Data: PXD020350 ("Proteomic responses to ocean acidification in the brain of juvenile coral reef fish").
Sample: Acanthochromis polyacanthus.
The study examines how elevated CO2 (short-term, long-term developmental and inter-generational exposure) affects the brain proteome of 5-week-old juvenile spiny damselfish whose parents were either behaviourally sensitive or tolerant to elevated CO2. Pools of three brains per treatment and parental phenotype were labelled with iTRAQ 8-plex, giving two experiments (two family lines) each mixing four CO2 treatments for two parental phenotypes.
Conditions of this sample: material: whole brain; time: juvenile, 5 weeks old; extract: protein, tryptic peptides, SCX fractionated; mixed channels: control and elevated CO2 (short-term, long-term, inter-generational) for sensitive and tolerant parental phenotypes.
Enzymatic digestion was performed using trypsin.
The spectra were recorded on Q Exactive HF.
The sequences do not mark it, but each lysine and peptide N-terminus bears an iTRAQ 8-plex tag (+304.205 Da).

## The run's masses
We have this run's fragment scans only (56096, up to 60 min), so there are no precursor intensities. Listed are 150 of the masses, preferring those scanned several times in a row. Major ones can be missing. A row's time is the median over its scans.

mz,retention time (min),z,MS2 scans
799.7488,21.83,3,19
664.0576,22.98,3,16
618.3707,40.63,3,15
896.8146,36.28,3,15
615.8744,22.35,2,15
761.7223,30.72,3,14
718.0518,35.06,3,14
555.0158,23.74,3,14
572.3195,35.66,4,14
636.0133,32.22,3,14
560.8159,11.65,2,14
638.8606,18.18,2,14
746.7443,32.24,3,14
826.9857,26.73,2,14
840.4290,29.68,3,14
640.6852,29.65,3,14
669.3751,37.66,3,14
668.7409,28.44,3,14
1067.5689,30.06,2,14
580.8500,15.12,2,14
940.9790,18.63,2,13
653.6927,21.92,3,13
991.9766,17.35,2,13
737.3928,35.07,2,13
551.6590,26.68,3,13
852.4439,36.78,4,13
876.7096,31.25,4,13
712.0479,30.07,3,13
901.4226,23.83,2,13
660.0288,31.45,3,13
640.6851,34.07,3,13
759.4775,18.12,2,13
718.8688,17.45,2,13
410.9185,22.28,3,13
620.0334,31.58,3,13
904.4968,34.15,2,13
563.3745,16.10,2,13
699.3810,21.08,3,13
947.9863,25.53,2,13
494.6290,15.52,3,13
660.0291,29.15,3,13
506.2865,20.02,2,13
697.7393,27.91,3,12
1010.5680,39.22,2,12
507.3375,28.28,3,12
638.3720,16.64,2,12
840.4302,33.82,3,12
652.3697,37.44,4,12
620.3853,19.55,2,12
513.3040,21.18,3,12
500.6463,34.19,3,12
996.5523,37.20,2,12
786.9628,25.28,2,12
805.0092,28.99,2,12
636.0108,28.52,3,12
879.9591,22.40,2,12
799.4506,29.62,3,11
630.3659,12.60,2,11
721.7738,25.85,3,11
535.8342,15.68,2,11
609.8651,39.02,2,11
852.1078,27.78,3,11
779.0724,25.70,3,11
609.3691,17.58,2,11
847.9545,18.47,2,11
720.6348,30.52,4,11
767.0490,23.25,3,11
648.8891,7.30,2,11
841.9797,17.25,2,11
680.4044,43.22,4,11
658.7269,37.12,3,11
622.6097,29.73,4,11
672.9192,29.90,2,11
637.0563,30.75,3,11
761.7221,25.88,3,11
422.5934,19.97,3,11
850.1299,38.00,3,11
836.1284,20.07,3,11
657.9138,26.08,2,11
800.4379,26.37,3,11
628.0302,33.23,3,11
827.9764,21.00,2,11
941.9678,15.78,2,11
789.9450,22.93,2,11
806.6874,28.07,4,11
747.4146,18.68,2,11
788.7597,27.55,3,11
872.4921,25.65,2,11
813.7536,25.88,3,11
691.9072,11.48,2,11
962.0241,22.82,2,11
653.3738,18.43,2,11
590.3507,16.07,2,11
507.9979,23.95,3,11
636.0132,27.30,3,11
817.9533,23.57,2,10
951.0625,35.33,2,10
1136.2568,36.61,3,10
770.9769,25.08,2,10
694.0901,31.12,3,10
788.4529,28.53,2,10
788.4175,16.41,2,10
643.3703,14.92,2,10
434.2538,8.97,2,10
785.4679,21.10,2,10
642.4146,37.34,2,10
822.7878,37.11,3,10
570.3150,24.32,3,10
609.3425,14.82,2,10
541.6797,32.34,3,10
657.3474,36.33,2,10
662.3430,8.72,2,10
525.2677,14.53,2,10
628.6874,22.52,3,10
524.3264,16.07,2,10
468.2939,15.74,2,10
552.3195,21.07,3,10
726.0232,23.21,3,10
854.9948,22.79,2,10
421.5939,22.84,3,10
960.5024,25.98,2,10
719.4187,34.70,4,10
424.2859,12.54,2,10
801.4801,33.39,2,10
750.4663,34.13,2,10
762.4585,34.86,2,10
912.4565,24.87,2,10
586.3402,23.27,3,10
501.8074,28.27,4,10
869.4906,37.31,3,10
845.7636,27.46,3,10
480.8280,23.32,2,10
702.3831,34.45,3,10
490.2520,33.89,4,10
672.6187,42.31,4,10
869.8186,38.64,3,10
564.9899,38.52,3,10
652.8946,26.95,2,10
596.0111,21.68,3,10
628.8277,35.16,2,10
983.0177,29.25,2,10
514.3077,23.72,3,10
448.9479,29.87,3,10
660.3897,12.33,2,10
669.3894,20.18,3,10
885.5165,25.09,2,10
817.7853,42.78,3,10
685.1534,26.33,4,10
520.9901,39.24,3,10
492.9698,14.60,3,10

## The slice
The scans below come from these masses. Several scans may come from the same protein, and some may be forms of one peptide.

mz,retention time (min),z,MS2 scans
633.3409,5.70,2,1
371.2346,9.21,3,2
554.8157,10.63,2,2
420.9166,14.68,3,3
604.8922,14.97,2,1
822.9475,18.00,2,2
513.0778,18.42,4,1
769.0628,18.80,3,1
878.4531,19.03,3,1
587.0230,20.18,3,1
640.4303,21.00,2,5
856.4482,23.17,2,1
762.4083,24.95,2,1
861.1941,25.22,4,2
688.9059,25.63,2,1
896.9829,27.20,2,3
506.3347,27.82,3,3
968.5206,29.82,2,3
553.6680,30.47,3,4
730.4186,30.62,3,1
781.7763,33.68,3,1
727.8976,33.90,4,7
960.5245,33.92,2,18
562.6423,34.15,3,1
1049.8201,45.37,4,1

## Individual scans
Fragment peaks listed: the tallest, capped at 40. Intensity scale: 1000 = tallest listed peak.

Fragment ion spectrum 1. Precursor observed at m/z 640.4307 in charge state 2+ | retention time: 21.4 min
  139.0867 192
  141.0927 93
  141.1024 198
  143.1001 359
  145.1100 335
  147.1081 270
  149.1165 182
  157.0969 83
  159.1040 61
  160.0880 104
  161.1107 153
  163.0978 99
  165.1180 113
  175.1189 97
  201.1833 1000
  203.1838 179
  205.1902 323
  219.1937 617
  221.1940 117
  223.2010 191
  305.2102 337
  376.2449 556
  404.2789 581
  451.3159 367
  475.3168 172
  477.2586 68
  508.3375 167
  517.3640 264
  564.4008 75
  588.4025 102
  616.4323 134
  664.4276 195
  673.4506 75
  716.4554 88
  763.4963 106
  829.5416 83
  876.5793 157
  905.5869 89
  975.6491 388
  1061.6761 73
Peak annotations: 451.3159: y1 +K, 508.3375: y2 +G, 664.4276: y4 +GV, 763.4963: y5 +V, 876.5793: y6 +L, 404.2789: b1 +V, 517.3640: b2 +L, 616.4323: b3 +V, 673.4506: b4 +G, 829.5416: b6 +VG, 305.2102: cleaved tag
Interpretation: VLVGVGK
Confidence in the match: 99%

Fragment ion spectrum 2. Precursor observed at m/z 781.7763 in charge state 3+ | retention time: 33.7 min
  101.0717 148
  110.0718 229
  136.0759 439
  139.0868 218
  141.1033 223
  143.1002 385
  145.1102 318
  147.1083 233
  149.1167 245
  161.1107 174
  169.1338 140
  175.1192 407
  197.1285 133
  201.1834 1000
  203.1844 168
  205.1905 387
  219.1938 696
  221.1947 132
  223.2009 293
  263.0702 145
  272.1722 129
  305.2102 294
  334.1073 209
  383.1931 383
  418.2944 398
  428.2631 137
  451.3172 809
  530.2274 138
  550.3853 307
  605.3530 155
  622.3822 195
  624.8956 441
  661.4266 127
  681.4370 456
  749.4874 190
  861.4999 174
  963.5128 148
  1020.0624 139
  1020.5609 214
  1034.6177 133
Peak annotations: 175.1192: y1 +R, 272.1722: y2 +P, 622.3822: y5 +PPR, 963.5128: y17²⁺, 418.2944: b1 +L, 861.4999: b5, 605.3530: y5-NH3, 101.0717: imm(Q), 136.0759: imm(Y)
Interpretation: LSLENYLSALQANPPRPR
Confidence in the match: 90%

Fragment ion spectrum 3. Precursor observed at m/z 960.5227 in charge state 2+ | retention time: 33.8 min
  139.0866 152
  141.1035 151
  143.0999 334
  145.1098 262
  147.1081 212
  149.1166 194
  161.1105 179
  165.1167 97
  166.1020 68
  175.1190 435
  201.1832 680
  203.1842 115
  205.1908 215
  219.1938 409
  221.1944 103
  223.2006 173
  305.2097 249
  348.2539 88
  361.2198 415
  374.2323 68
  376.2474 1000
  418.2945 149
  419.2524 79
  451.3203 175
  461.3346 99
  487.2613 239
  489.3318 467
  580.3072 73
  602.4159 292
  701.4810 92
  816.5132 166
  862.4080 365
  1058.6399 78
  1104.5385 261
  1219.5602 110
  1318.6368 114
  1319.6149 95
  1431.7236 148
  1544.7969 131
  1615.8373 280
Peak annotations: 175.1190: y1 +R, 361.2198: y3 +SV, 862.4080: y8, 1104.5385: y10 +LE, 1219.5602: y11 +D, 1318.6368: y12 +V, 1431.7236: y13 +L, 1544.7969: y14 +I, 376.2474: b1 +A, 489.3318: b2 +I, 602.4159: b3 +L, 701.4810: b4 +V, 816.5132: b5 +D, 1058.6399: b7 +LE, 348.2539: a1, 461.3346: a2
Interpretation: AILVDLEPGTMDSVR
Confidence in the match: 90%

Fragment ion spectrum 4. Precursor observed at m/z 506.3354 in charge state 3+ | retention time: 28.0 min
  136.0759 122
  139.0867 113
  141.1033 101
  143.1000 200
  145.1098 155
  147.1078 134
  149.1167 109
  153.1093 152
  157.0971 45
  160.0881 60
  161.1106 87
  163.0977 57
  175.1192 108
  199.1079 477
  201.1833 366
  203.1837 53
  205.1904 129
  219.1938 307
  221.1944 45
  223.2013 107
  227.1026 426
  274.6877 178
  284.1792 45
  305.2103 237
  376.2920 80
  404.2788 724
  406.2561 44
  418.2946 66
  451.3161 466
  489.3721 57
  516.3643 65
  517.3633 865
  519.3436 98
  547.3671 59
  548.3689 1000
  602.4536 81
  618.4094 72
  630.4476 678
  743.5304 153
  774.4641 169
Peak annotations: 451.3161: y1 +K, 548.3689: y2 +P, 274.6877: y2²⁺, 774.4641: y4 +PE, 404.2788: b1 +V, 517.3633: b2 +I, 630.4476: b3 +L, 743.5304: b4 +L, 489.3721: a2, 602.4536: a3, 199.1079: internal PE-CO, 227.1026: internal PE, 305.2103: cleaved tag
Interpretation: VILLPEPK
Confidence in the match: 99%

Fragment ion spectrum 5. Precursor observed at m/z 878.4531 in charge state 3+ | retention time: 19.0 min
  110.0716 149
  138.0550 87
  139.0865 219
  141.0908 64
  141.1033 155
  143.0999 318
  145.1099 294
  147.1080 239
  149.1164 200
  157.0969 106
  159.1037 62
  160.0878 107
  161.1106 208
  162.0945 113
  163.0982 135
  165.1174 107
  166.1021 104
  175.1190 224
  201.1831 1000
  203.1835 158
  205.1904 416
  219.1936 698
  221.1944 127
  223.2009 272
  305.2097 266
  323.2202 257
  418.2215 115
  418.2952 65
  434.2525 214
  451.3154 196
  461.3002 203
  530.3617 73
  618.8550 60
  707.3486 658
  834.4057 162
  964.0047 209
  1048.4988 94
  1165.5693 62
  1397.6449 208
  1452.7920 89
Peak annotations: 175.1190: y1 +R, 418.2215: y3 +GW, 834.4057: y7, 1048.4988: y9 +VD, 1397.6449: y12 +PHD, 964.0047: y14²⁺ +PK, 434.2525: b1 +E, 707.3486: b4 +ASD, 618.8550: b6²⁺ +PK, 1452.7920: b8-H2O, 110.0716: imm(H), 305.2097: cleaved tag
Interpretation: EASDPKPHDVDSSLEGWR
Confidence in the match: 90%

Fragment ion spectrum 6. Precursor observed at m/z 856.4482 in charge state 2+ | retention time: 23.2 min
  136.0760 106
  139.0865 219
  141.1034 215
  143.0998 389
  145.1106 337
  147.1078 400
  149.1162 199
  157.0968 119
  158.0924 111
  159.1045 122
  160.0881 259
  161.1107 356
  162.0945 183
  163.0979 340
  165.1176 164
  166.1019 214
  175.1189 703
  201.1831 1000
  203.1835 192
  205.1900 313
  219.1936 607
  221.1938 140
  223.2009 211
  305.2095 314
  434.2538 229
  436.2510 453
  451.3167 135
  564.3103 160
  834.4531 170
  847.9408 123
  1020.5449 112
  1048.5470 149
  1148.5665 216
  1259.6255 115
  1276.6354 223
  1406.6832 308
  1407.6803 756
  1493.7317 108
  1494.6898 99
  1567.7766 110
Peak annotations: 175.1189: y1 +R, 834.4531: y8, 1148.5665: y11 +GQE, 1276.6354: y12 +Q, 436.2510: b1 +M, 564.3103: b2 +Q, 1048.5470: b7, 158.0924: y1-NH3, 1259.6255: y12-NH3, 1020.5449: a7, 847.9408: p-NH3²⁺
Interpretation: MQGQEAVLAMSSR
Confidence in the match: 90%

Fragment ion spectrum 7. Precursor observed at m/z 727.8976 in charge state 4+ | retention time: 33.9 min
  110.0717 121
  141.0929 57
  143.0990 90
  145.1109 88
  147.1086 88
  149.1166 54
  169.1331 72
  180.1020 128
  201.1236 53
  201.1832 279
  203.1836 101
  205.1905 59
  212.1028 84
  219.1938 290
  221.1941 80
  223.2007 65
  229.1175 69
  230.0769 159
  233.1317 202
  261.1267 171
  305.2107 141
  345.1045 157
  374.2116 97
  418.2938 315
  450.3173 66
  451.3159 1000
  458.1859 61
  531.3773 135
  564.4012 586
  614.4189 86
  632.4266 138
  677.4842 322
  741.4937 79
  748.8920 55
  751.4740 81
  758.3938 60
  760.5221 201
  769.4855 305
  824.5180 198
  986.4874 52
Peak annotations: no assignments
Interpretation: unassigned

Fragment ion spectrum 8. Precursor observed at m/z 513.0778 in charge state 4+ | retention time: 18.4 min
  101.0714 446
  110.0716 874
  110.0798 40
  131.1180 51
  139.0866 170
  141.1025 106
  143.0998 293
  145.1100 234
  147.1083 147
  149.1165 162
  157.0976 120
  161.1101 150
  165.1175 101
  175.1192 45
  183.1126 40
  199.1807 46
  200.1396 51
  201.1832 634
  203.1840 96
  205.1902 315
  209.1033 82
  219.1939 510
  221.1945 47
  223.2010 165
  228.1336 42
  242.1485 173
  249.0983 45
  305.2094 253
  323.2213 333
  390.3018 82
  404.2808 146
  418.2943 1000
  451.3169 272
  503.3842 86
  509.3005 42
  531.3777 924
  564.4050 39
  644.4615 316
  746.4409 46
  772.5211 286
Peak annotations: no assignments
Interpretation: unidentified

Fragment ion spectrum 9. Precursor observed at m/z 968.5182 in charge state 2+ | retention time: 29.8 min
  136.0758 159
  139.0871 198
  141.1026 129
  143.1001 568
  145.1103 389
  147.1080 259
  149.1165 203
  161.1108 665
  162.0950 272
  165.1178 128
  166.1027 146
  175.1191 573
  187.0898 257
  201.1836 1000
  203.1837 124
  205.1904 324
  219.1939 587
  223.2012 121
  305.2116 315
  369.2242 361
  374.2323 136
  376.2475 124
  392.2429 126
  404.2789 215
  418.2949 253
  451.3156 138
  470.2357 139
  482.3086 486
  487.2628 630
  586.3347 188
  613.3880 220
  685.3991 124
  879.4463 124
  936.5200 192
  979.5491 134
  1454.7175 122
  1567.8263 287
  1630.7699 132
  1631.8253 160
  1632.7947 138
Peak annotations: 175.1191: y1 +R, 487.2628: y4 +PTN, 586.3347: y5 +V, 685.3991: y6 +V, 392.2429: b1 +S, 470.2357: y4-NH3, 936.5200: p-CH4SO²⁺, 305.2116: cleaved tag
Interpretation: SGM(+15.99)WQELVVVPTNR
Confidence in the match: 90%

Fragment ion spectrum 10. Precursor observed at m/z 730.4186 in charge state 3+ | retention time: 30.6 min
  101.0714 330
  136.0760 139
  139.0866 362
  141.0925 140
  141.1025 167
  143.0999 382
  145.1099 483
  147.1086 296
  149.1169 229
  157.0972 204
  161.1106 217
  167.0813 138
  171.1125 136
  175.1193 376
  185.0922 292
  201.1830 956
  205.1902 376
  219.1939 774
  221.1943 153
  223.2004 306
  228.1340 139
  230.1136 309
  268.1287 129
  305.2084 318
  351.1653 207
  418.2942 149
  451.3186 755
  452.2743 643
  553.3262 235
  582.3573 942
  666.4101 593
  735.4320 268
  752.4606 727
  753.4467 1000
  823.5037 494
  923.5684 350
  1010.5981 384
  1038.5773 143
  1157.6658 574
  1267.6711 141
Peak annotations: 451.3186: y1 +K, 582.3573: y2 +M, 752.4606: y4 +GI, 823.5037: y5 +A, 452.2743: b1 +F, 553.3262: b2 +T, 666.4101: b3 +I, 753.4467: b4 +S, 1038.5773: b7 +PST, 1267.6711: b9 +TQ, 735.4320: b4-H2O, 228.1340: internal VAG, 101.0714: imm(Q)
Interpretation: FTISPSTTQVAGIMK
Confidence in the match: 99%

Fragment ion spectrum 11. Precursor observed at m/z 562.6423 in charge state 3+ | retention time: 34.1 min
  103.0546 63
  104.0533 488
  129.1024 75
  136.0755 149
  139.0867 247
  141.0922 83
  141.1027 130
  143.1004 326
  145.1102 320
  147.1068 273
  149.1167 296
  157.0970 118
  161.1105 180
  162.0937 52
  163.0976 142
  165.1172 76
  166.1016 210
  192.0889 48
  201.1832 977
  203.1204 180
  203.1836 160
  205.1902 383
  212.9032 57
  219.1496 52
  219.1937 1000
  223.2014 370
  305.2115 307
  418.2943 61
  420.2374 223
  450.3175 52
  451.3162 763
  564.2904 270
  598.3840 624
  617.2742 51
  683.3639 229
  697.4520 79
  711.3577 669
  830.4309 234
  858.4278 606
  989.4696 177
Peak annotations: 451.3162: y1 +K, 598.3840: y2 +F, 697.4520: y3 +V, 420.2374: b1 +D, 564.2904: b3 +SG, 711.3577: b4 +F, 858.4278: b5 +F, 989.4696: b6 +M, 683.3639: a4, 830.4309: a5, 104.0533: imm(M), 305.2115: cleaved tag
Interpretation: DSGFFMVFK
Confidence in the match: 99%

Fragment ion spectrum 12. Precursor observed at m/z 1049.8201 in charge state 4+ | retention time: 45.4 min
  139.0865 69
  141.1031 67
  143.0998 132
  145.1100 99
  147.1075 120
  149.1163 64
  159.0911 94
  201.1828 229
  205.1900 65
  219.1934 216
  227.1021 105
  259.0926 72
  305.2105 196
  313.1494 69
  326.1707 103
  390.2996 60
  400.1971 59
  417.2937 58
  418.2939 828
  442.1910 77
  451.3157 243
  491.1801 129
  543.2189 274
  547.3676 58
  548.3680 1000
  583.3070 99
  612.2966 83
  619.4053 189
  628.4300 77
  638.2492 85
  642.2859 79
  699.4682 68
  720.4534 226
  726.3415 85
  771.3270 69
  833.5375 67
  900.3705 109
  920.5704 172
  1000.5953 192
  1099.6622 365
Peak annotations: no assignments
Interpretation: none found

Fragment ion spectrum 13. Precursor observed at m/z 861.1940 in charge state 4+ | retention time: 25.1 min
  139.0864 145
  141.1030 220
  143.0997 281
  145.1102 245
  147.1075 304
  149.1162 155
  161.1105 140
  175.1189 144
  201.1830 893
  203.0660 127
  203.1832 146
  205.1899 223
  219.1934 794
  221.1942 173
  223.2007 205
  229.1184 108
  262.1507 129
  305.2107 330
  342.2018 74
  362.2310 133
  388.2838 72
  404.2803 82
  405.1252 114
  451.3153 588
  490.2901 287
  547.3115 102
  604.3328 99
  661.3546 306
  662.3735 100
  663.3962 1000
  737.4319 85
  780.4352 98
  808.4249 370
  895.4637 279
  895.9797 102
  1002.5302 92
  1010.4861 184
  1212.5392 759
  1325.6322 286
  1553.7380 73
Peak annotations: 451.3153: y1 +K, 663.3962: y3 +PD, 737.4319: y7²⁺, 1002.5302: y12²⁺, 362.2310: b1 +G, 490.2901: b2 +Q, 547.3115: b3 +G, 604.3328: b4 +G, 661.3546: b5 +G, 808.4249: b6 +F, 895.4637: b7 +S, 1010.4861: b8 +D, 1212.5392: b10 +SD, 1325.6322: b11 +L, 1553.7380: b13 +ID, 203.0660: internal SD, 229.1184: internal DL, 342.2018: internal DLI, 405.1252: internal SDSD, 305.2107: cleaved tag
Interpretation: GQGGGFSDSDLIDVSNDNTYKPDK
Confidence in the match: 99%

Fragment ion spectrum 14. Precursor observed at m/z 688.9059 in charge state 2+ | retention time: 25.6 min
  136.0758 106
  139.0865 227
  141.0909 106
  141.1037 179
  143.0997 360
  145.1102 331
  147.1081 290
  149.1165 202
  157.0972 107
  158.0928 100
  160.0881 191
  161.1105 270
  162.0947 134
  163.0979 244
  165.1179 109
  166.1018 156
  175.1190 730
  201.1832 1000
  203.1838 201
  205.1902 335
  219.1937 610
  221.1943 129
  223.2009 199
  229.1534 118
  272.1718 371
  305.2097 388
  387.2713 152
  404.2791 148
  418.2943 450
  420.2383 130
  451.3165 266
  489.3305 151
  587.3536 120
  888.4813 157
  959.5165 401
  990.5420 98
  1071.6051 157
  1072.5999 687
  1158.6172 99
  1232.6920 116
Peak annotations: 175.1190: y1 +R, 387.2713: y3 +LV, 587.3536: y5 +AE, 888.4813: y8 +ATE, 959.5165: y9 +A, 418.2943: b1 +L, 489.3305: b2 +A, 990.5420: b7, 158.0928: y1-NH3
Interpretation: LAATEAELVR
Confidence in the match: 99%

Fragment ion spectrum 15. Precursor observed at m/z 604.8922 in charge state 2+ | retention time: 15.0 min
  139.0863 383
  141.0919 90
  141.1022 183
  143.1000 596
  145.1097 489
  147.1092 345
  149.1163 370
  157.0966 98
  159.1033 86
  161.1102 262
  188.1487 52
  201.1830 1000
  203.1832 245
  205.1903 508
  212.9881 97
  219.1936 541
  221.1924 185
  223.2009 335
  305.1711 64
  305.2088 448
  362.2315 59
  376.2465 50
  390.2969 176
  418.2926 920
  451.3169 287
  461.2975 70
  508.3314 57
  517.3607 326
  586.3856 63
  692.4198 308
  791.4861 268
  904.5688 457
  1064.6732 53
Peak annotations: no assignments
Interpretation: unknown

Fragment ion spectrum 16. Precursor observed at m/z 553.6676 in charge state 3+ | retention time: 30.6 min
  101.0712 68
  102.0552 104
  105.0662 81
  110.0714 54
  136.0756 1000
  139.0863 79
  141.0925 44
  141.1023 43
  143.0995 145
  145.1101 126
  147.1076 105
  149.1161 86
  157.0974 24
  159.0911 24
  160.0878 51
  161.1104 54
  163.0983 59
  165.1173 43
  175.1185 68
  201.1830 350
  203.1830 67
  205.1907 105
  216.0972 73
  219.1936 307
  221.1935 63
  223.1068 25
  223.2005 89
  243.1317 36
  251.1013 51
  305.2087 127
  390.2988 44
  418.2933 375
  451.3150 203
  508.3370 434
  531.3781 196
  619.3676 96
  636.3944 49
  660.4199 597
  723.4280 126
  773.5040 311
Peak annotations: 451.3150: y1 +K, 508.3370: y2 +G, 636.3944: y3 +Q, 723.4280: y4 +S, 418.2933: b1 +L, 531.3781: b2 +L, 660.4199: b3 +E, 773.5040: b4 +L, 619.3676: y3-NH3, 390.2988: a1, 216.0972: internal SQ, 223.1068: internal YS-CO, 243.1317: internal LE, 251.1013: internal YS, 101.0712: imm(Q), 102.0552: imm(E), 136.0756: imm(Y), 305.2087: cleaved tag
Interpretation: LLELYSQGK
Confidence in the match: 99%

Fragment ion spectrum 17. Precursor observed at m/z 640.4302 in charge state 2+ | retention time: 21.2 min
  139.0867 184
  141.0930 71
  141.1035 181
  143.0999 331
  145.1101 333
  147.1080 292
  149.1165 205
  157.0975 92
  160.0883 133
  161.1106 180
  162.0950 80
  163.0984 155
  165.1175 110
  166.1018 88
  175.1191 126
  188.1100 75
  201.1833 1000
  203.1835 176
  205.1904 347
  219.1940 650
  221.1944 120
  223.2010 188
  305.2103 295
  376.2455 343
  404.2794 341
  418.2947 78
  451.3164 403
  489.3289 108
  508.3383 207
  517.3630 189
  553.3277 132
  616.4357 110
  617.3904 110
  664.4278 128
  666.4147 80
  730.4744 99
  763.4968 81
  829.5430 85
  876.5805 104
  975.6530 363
The same precursor as scan 1 and at about the same time. Shared peaks include that scan's b2, b3, b6, y1, y2, y4, y5 and y6.
Peak annotations: 451.3164: y1 +K, 508.3383: y2 +G, 664.4278: y4 +GV, 763.4968: y5 +V, 876.5805: y6 +L, 404.2794: b1 +V, 517.3630: b2 +L, 616.4357: b3 +V, 829.5430: b6 +GVG, 305.2103: cleaved tag
Interpretation: VLVGVGK
Confidence in the match: 98%

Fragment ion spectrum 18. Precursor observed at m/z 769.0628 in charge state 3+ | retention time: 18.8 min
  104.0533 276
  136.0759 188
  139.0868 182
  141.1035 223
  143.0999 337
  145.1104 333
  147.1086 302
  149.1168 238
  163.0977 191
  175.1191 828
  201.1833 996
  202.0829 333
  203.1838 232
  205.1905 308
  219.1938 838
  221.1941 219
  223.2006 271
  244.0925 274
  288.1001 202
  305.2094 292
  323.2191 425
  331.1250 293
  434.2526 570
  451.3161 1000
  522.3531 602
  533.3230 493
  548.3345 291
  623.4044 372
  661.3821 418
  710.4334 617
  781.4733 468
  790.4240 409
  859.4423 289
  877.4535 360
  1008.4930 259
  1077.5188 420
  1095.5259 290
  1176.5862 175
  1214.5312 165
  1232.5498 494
Peak annotations: 451.3161: y1 +K, 522.3531: y2 +A, 623.4044: y3 +T, 710.4334: y4 +S, 781.4733: y5 +A, 434.2526: b1 +E, 533.3230: b2 +V, 661.3821: b3 +Q, 790.4240: b4 +E, 877.4535: b5 +S, 1008.4930: b6 +M, 1095.5259: b7 +S, 859.4423: b5-H2O, 1077.5188: b7-H2O, 1176.5862: b8-H2O, 202.0829: internal SN, 244.0925: internal NE, 331.1250: internal SNE, 104.0533: imm(M), 305.2094: cleaved tag
Interpretation: EVQESMSVSNEASTAK
Confidence in the match: 99%

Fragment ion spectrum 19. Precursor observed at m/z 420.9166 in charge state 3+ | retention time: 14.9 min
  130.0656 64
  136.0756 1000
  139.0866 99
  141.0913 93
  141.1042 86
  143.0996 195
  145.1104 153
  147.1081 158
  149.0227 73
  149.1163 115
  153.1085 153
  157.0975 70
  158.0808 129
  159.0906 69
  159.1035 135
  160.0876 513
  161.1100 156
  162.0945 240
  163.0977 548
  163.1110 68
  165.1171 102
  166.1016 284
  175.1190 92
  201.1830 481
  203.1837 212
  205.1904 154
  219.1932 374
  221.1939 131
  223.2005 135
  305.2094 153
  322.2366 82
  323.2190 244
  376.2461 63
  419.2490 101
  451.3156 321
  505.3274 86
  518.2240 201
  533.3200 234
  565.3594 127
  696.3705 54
Peak annotations: no assignments
Interpretation: no confident match

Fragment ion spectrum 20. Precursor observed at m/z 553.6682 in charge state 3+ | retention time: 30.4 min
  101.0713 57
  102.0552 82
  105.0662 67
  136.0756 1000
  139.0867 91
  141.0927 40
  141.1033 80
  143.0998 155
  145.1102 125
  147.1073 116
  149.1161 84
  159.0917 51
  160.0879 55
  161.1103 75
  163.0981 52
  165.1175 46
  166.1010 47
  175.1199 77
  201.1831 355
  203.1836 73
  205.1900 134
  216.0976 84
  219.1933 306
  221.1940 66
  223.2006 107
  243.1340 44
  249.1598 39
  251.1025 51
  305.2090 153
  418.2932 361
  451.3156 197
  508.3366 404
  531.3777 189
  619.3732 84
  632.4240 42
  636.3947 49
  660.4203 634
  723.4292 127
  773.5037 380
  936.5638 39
Same precursor as scan 16 and at about the same time. The peaks in common include scan 16's b1, b2, b3, b4, y1, y2, y3 and y4.
Peak annotations: 451.3156: y1 +K, 508.3366: y2 +G, 636.3947: y3 +Q, 723.4292: y4 +S, 418.2932: b1 +L, 531.3777: b2 +L, 660.4203: b3 +E, 773.5037: b4 +L, 936.5638: b5 +Y, 619.3732: y3-NH3, 632.4240: a3, 216.0976: internal SQ, 243.1340: internal LE, 251.1025: internal YS, 101.0713: imm(Q), 102.0552: imm(E), 136.0756: imm(Y), 305.2090: cleaved tag
Interpretation: LLELYSQGK
Confidence in the match: 99%

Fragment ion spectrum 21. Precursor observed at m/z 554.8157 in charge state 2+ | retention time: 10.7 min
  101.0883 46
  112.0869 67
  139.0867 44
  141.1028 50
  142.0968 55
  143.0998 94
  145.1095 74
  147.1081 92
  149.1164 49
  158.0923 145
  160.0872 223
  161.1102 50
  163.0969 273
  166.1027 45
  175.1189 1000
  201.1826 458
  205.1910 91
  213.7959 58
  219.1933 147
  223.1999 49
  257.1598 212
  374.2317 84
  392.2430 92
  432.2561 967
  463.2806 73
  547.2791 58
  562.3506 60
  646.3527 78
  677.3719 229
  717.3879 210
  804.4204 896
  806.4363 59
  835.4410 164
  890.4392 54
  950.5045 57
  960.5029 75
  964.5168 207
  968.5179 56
Peak annotations: 175.1189: y1 +R, 432.2561: y4 +SAV, 547.2791: y5 +D, 646.3527: y6 +V, 717.3879: y7 +A, 392.2430: b1 +S, 463.2806: b2 +A, 562.3506: b3 +V, 677.3719: b4 +D, 835.4410: b6 +SA, 158.0923: y1-NH3, 257.1598: y2-NH3, 112.0869: imm(R-NH3)
Interpretation: SAVDSAVR
Confidence in the match: 99%

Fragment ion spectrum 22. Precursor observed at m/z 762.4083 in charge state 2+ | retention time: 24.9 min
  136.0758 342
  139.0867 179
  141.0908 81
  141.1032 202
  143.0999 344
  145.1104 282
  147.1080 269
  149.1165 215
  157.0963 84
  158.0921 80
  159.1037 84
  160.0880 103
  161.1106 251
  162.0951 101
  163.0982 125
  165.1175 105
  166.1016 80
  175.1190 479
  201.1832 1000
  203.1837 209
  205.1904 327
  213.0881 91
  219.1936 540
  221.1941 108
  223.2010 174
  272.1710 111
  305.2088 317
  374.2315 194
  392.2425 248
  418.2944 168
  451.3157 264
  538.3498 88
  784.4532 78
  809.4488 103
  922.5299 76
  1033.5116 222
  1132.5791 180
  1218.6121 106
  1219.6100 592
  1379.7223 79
Peak annotations: 175.1190: y1 +R, 1033.5116: y9, 1132.5791: y10 +V, 392.2425: b1 +S, 809.4488: b6, 922.5299: b7 +I, 158.0921: y1-NH3, 136.0758: imm(Y)
Interpretation: SVGGGFIYTYR
Confidence in the match: 99%

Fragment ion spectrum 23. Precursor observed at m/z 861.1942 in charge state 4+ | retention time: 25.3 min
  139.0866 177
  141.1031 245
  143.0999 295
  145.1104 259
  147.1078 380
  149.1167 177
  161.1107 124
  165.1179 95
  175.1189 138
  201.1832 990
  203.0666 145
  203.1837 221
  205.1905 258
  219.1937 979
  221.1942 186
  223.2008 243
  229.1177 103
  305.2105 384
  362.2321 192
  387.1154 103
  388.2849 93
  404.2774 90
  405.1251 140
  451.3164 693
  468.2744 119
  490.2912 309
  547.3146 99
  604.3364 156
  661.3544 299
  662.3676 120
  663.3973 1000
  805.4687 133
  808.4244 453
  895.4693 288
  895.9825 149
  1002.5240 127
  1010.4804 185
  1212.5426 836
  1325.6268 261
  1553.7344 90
Same precursor as scan 13 and at about the same time. Shared peaks include that scan's b6, b8, b10, b11, b13, y1, y3 and y12²⁺.
Peak annotations: 451.3164: y1 +K, 663.3973: y3 +PD, 1002.5240: y12²⁺, 362.2321: b1 +G, 490.2912: b2 +Q, 547.3146: b3 +G, 604.3364: b4 +G, 661.3544: b5 +G, 808.4244: b6 +F, 1010.4804: b8 +SD, 1212.5426: b10 +SD, 1325.6268: b11 +L, 1553.7344: b13 +ID, 203.0666: internal SD, 229.1177: internal DL, 405.1251: internal SDSD, 305.2105: cleaved tag
Interpretation: GQGGGFSDSDLIDVSNDNTYKPDK
Confidence in the match: 99%

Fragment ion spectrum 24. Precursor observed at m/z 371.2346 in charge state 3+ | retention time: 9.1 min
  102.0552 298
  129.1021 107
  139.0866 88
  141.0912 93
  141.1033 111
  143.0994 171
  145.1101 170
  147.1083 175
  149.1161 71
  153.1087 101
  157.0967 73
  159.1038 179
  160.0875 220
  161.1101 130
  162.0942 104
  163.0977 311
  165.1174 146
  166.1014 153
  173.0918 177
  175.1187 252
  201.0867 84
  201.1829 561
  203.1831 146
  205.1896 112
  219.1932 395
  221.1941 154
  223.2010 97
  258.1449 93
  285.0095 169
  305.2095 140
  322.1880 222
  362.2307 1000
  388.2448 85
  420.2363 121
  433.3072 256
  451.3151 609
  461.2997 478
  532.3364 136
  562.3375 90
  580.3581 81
Peak annotations: no assignments
Interpretation: none found

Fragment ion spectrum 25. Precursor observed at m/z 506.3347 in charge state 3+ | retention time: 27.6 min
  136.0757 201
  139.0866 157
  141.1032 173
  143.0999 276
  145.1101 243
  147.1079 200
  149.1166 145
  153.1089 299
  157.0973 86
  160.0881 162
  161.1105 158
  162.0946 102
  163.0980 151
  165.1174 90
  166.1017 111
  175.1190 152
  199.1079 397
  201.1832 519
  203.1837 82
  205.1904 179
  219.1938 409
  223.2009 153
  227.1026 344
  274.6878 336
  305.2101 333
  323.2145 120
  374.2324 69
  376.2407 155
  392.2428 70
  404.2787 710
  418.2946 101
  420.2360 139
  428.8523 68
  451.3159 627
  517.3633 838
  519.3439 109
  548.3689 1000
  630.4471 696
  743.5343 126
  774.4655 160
The same precursor as scan 4 and at about the same time. Shared peaks include scan 4's b1, b2, b3, b4, y1, y2, y2²⁺ and y4.
Peak annotations: 451.3159: y1 +K, 548.3689: y2 +P, 274.6878: y2²⁺, 774.4655: y4 +PE, 404.2787: b1 +V, 517.3633: b2 +I, 630.4471: b3 +L, 743.5343: b4 +L, 199.1079: internal PE-CO, 227.1026: internal PE, 305.2101: cleaved tag
Interpretation: VILLPEPK
Confidence in the match: 99%

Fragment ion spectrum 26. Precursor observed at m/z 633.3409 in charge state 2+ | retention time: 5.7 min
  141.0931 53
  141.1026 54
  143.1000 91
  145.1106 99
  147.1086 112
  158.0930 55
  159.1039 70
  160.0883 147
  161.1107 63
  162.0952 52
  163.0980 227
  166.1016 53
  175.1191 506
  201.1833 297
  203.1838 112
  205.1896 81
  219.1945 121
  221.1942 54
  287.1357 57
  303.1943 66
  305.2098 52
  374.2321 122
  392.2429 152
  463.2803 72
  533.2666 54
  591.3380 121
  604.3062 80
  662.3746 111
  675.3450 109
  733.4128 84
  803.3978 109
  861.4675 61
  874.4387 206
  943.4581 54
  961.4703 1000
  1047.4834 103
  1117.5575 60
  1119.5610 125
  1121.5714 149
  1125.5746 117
Peak annotations: 175.1191: y1 +R, 533.2666: y4 +QTE, 604.3062: y5 +A, 675.3450: y6 +A, 803.3978: y7 +Q, 874.4387: y8 +A, 392.2429: b1 +S, 463.2803: b2 +A, 591.3380: b3 +Q, 662.3746: b4 +A, 733.4128: b5 +A, 861.4675: b6 +Q, 158.0930: y1-NH3, 287.1357: y2-NH3, 305.2098: cleaved tag
Interpretation: SAQAAQTER
Confidence in the match: 99%

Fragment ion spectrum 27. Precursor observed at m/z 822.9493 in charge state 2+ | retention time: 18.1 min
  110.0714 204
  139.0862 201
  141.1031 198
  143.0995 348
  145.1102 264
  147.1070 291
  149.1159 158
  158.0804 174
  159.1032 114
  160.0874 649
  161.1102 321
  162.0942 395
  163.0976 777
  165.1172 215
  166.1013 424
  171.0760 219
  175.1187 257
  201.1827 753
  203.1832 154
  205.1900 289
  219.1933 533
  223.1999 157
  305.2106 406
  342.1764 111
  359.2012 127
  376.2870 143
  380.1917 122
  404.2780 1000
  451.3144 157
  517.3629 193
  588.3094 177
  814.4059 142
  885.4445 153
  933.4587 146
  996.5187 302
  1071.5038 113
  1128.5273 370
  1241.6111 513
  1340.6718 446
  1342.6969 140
Peak annotations: 175.1187: y1 +R, 359.2012: y3 +PS, 588.3094: y5 +TQ, 814.4059: y7 +PE, 885.4445: y8 +A, 1071.5038: y10 +GE, 1128.5273: y11 +G, 1241.6111: y12 +L, 404.2780: b1 +V, 517.3629: b2 +L, 342.1764: y3-NH3, 376.2870: a1, 305.2106: cleaved tag
Interpretation: VLGGEAPETQPSR
Confidence in the match: 99%

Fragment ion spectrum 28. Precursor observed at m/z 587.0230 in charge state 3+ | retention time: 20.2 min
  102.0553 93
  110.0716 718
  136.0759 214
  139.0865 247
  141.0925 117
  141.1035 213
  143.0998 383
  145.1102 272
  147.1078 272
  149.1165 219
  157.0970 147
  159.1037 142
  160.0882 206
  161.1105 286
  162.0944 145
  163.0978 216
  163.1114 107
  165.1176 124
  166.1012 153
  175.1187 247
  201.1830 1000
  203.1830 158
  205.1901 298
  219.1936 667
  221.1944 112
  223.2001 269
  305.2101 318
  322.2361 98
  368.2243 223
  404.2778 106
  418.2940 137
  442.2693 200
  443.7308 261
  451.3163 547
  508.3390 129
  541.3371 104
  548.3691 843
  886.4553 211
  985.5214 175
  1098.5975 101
Peak annotations: 451.3163: y1 +K, 548.3691: y2 +P, 442.2693: b1 +H, 541.3371: b2 +V, 886.4553: b5 +ETD, 443.7308: b5²⁺, 985.5214: b6 +V, 1098.5975: b7 +L, 102.0553: imm(E), 110.0716: imm(H), 305.2101: cleaved tag
Interpretation: HVETDVLIPK
Confidence in the match: 99%

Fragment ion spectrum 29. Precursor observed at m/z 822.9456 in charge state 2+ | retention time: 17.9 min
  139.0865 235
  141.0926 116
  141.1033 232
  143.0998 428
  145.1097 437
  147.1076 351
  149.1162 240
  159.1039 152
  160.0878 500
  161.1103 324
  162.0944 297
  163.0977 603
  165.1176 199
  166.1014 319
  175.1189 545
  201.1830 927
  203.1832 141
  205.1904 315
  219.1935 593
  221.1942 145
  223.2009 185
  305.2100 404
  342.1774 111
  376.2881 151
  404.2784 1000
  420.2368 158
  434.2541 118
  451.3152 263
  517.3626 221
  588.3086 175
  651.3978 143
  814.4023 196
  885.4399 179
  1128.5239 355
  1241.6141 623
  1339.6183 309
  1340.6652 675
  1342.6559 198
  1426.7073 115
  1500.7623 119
The same precursor as scan 27 and at about the same time. Recurring here: scan 27's b1, b2, y1, y5, y7, y8, y11 and y12.
Peak annotations: 175.1189: y1 +R, 588.3086: y5, 814.4023: y7 +PE, 885.4399: y8 +A, 1128.5239: y11 +GGE, 1241.6141: y12 +L, 404.2784: b1 +V, 517.3626: b2 +L, 342.1774: y3-NH3, 376.2881: a1, 305.2100: cleaved tag
Interpretation: VLGGEAPETQPSR
Confidence in the match: 99%

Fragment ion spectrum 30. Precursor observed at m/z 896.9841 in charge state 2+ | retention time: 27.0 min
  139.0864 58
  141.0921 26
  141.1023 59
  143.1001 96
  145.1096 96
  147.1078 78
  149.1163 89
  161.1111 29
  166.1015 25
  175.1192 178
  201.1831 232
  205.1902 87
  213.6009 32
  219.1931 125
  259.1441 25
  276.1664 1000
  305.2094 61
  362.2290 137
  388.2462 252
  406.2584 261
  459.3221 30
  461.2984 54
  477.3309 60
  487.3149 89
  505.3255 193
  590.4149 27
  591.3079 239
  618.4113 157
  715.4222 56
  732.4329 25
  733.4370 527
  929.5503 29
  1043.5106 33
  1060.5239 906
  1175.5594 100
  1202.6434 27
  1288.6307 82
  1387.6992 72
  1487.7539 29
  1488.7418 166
Peak annotations: 175.1192: y1 +R, 276.1664: y2 +T, 591.3079: y5 +LSD, 1060.5239: y10, 1175.5594: y11 +D, 1288.6307: y12 +L, 1387.6992: y13 +V, 406.2584: b1 +T, 505.3255: b2 +V, 618.4113: b3 +L, 733.4370: b4 +D, 929.5503: b6 +PV, 1202.6434: b9 +TGD, 487.3149: b2-H2O, 715.4222: b4-H2O, 477.3309: a2, 590.4149: a3, 305.2094: cleaved tag
Interpretation: TVLDPVTGDLSDTR
Confidence in the match: 99%

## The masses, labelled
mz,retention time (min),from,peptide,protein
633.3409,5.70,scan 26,SAQAAQTER,"Ciliary rootlet coiled-coil, rootletin (A0A3Q1GAU4)"
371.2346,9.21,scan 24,unknown,-
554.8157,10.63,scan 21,SAVDSAVR,F-actin-capping protein subunit alpha (A0A3Q1FLM5)
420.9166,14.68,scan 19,unknown,-
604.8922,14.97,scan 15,unknown,-
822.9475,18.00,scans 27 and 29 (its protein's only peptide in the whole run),VLGGEAPETQPSR,Neuron navigator 1 (A0A3Q1HCS6) (rests on one peptide)
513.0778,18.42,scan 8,unknown,-
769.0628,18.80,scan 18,EVQESMSVSNEASTAK,F-actin-capping protein subunit alpha (A0A3Q1FLM5)
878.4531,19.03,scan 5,EASDPKPHDVDSSLEGWR,F-actin-capping protein subunit alpha (A0A3Q1FLM5)
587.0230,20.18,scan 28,HVETDVLIPK,COX assembly mitochondrial protein (A0A3Q1ENU7)
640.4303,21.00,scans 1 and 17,VLVGVGK,"Splicing factor 3b, subunit 3 (A0A3Q1H4T9)"
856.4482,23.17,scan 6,MQGQEAVLAMSSR,"Splicing factor 3b, subunit 3 (A0A3Q1H4T9)"
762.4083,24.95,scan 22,SVGGGFIYTYR,"Splicing factor 3b, subunit 3 (A0A3Q1H4T9)"
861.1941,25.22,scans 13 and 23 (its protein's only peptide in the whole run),GQGGGFSDSDLIDVSNDNTYKPDK,CD99 antigen-like protein 2 (A0A3Q1GE61) (rests on one peptide)
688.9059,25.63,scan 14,LAATEAELVR,"Ciliary rootlet coiled-coil, rootletin (A0A3Q1GAU4)"
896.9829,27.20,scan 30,TVLDPVTGDLSDTR,"Splicing factor 3b, subunit 3 (A0A3Q1H4T9)"
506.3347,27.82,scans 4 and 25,VILLPEPK,Vesicle amine transport 1 (A0A3Q1ELF8)
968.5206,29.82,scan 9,SGM(+15.99)WQELVVVPTNR,Vesicle amine transport 1 (A0A3Q1ELF8)
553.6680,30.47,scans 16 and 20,LLELYSQGK,Vesicle amine transport 1 (A0A3Q1ELF8)
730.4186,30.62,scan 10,FTISPSTTQVAGIMK,F-actin-capping protein subunit alpha (A0A3Q1FLM5)
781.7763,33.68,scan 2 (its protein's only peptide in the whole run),LSLENYLSALQANPPRPR,Amyloid-beta A4 protein (A0A3Q1EC13) (rests on one peptide)
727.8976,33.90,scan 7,unknown,-
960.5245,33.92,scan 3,AILVDLEPGTMDSVR,a variant or close relative of Tubulin beta chain (A0A3Q1GG69)
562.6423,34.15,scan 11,DSGFFMVFK,COX assembly mitochondrial protein (A0A3Q1ENU7)
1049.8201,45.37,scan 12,unknown,-

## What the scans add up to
- Scans 1, 6, 17, 22 and 30: 4 peptides of Splicing factor 3b, subunit 3 (A0A3Q1H4T9). These scans cover residues 677-690, 706-718, 919-929 and 959-965 of its 1195 residues.
- Scans 4, 9, 16, 20 and 25: 3 peptides of Vesicle amine transport 1 (A0A3Q1ELF8). These scans cover residues 143-156, 347-355 and 385-392 of its 431 residues.
- Scans 5, 10, 18 and 21: 4 peptides of F-actin-capping protein subunit alpha (A0A3Q1FLM5). These scans cover residues 119-144, 194-208 and 226-241 of its 301 residues.
- Scans 11 and 28: 2 peptides of COX assembly mitochondrial protein (A0A3Q1ENU7). These scans cover residues 19-28 and 51-59 of its 113 residues.
- Scans 14 and 26: 2 peptides of Ciliary rootlet coiled-coil, rootletin (A0A3Q1GAU4). These scans cover residues 1245-1254 and 1617-1625 of its 1791 residues.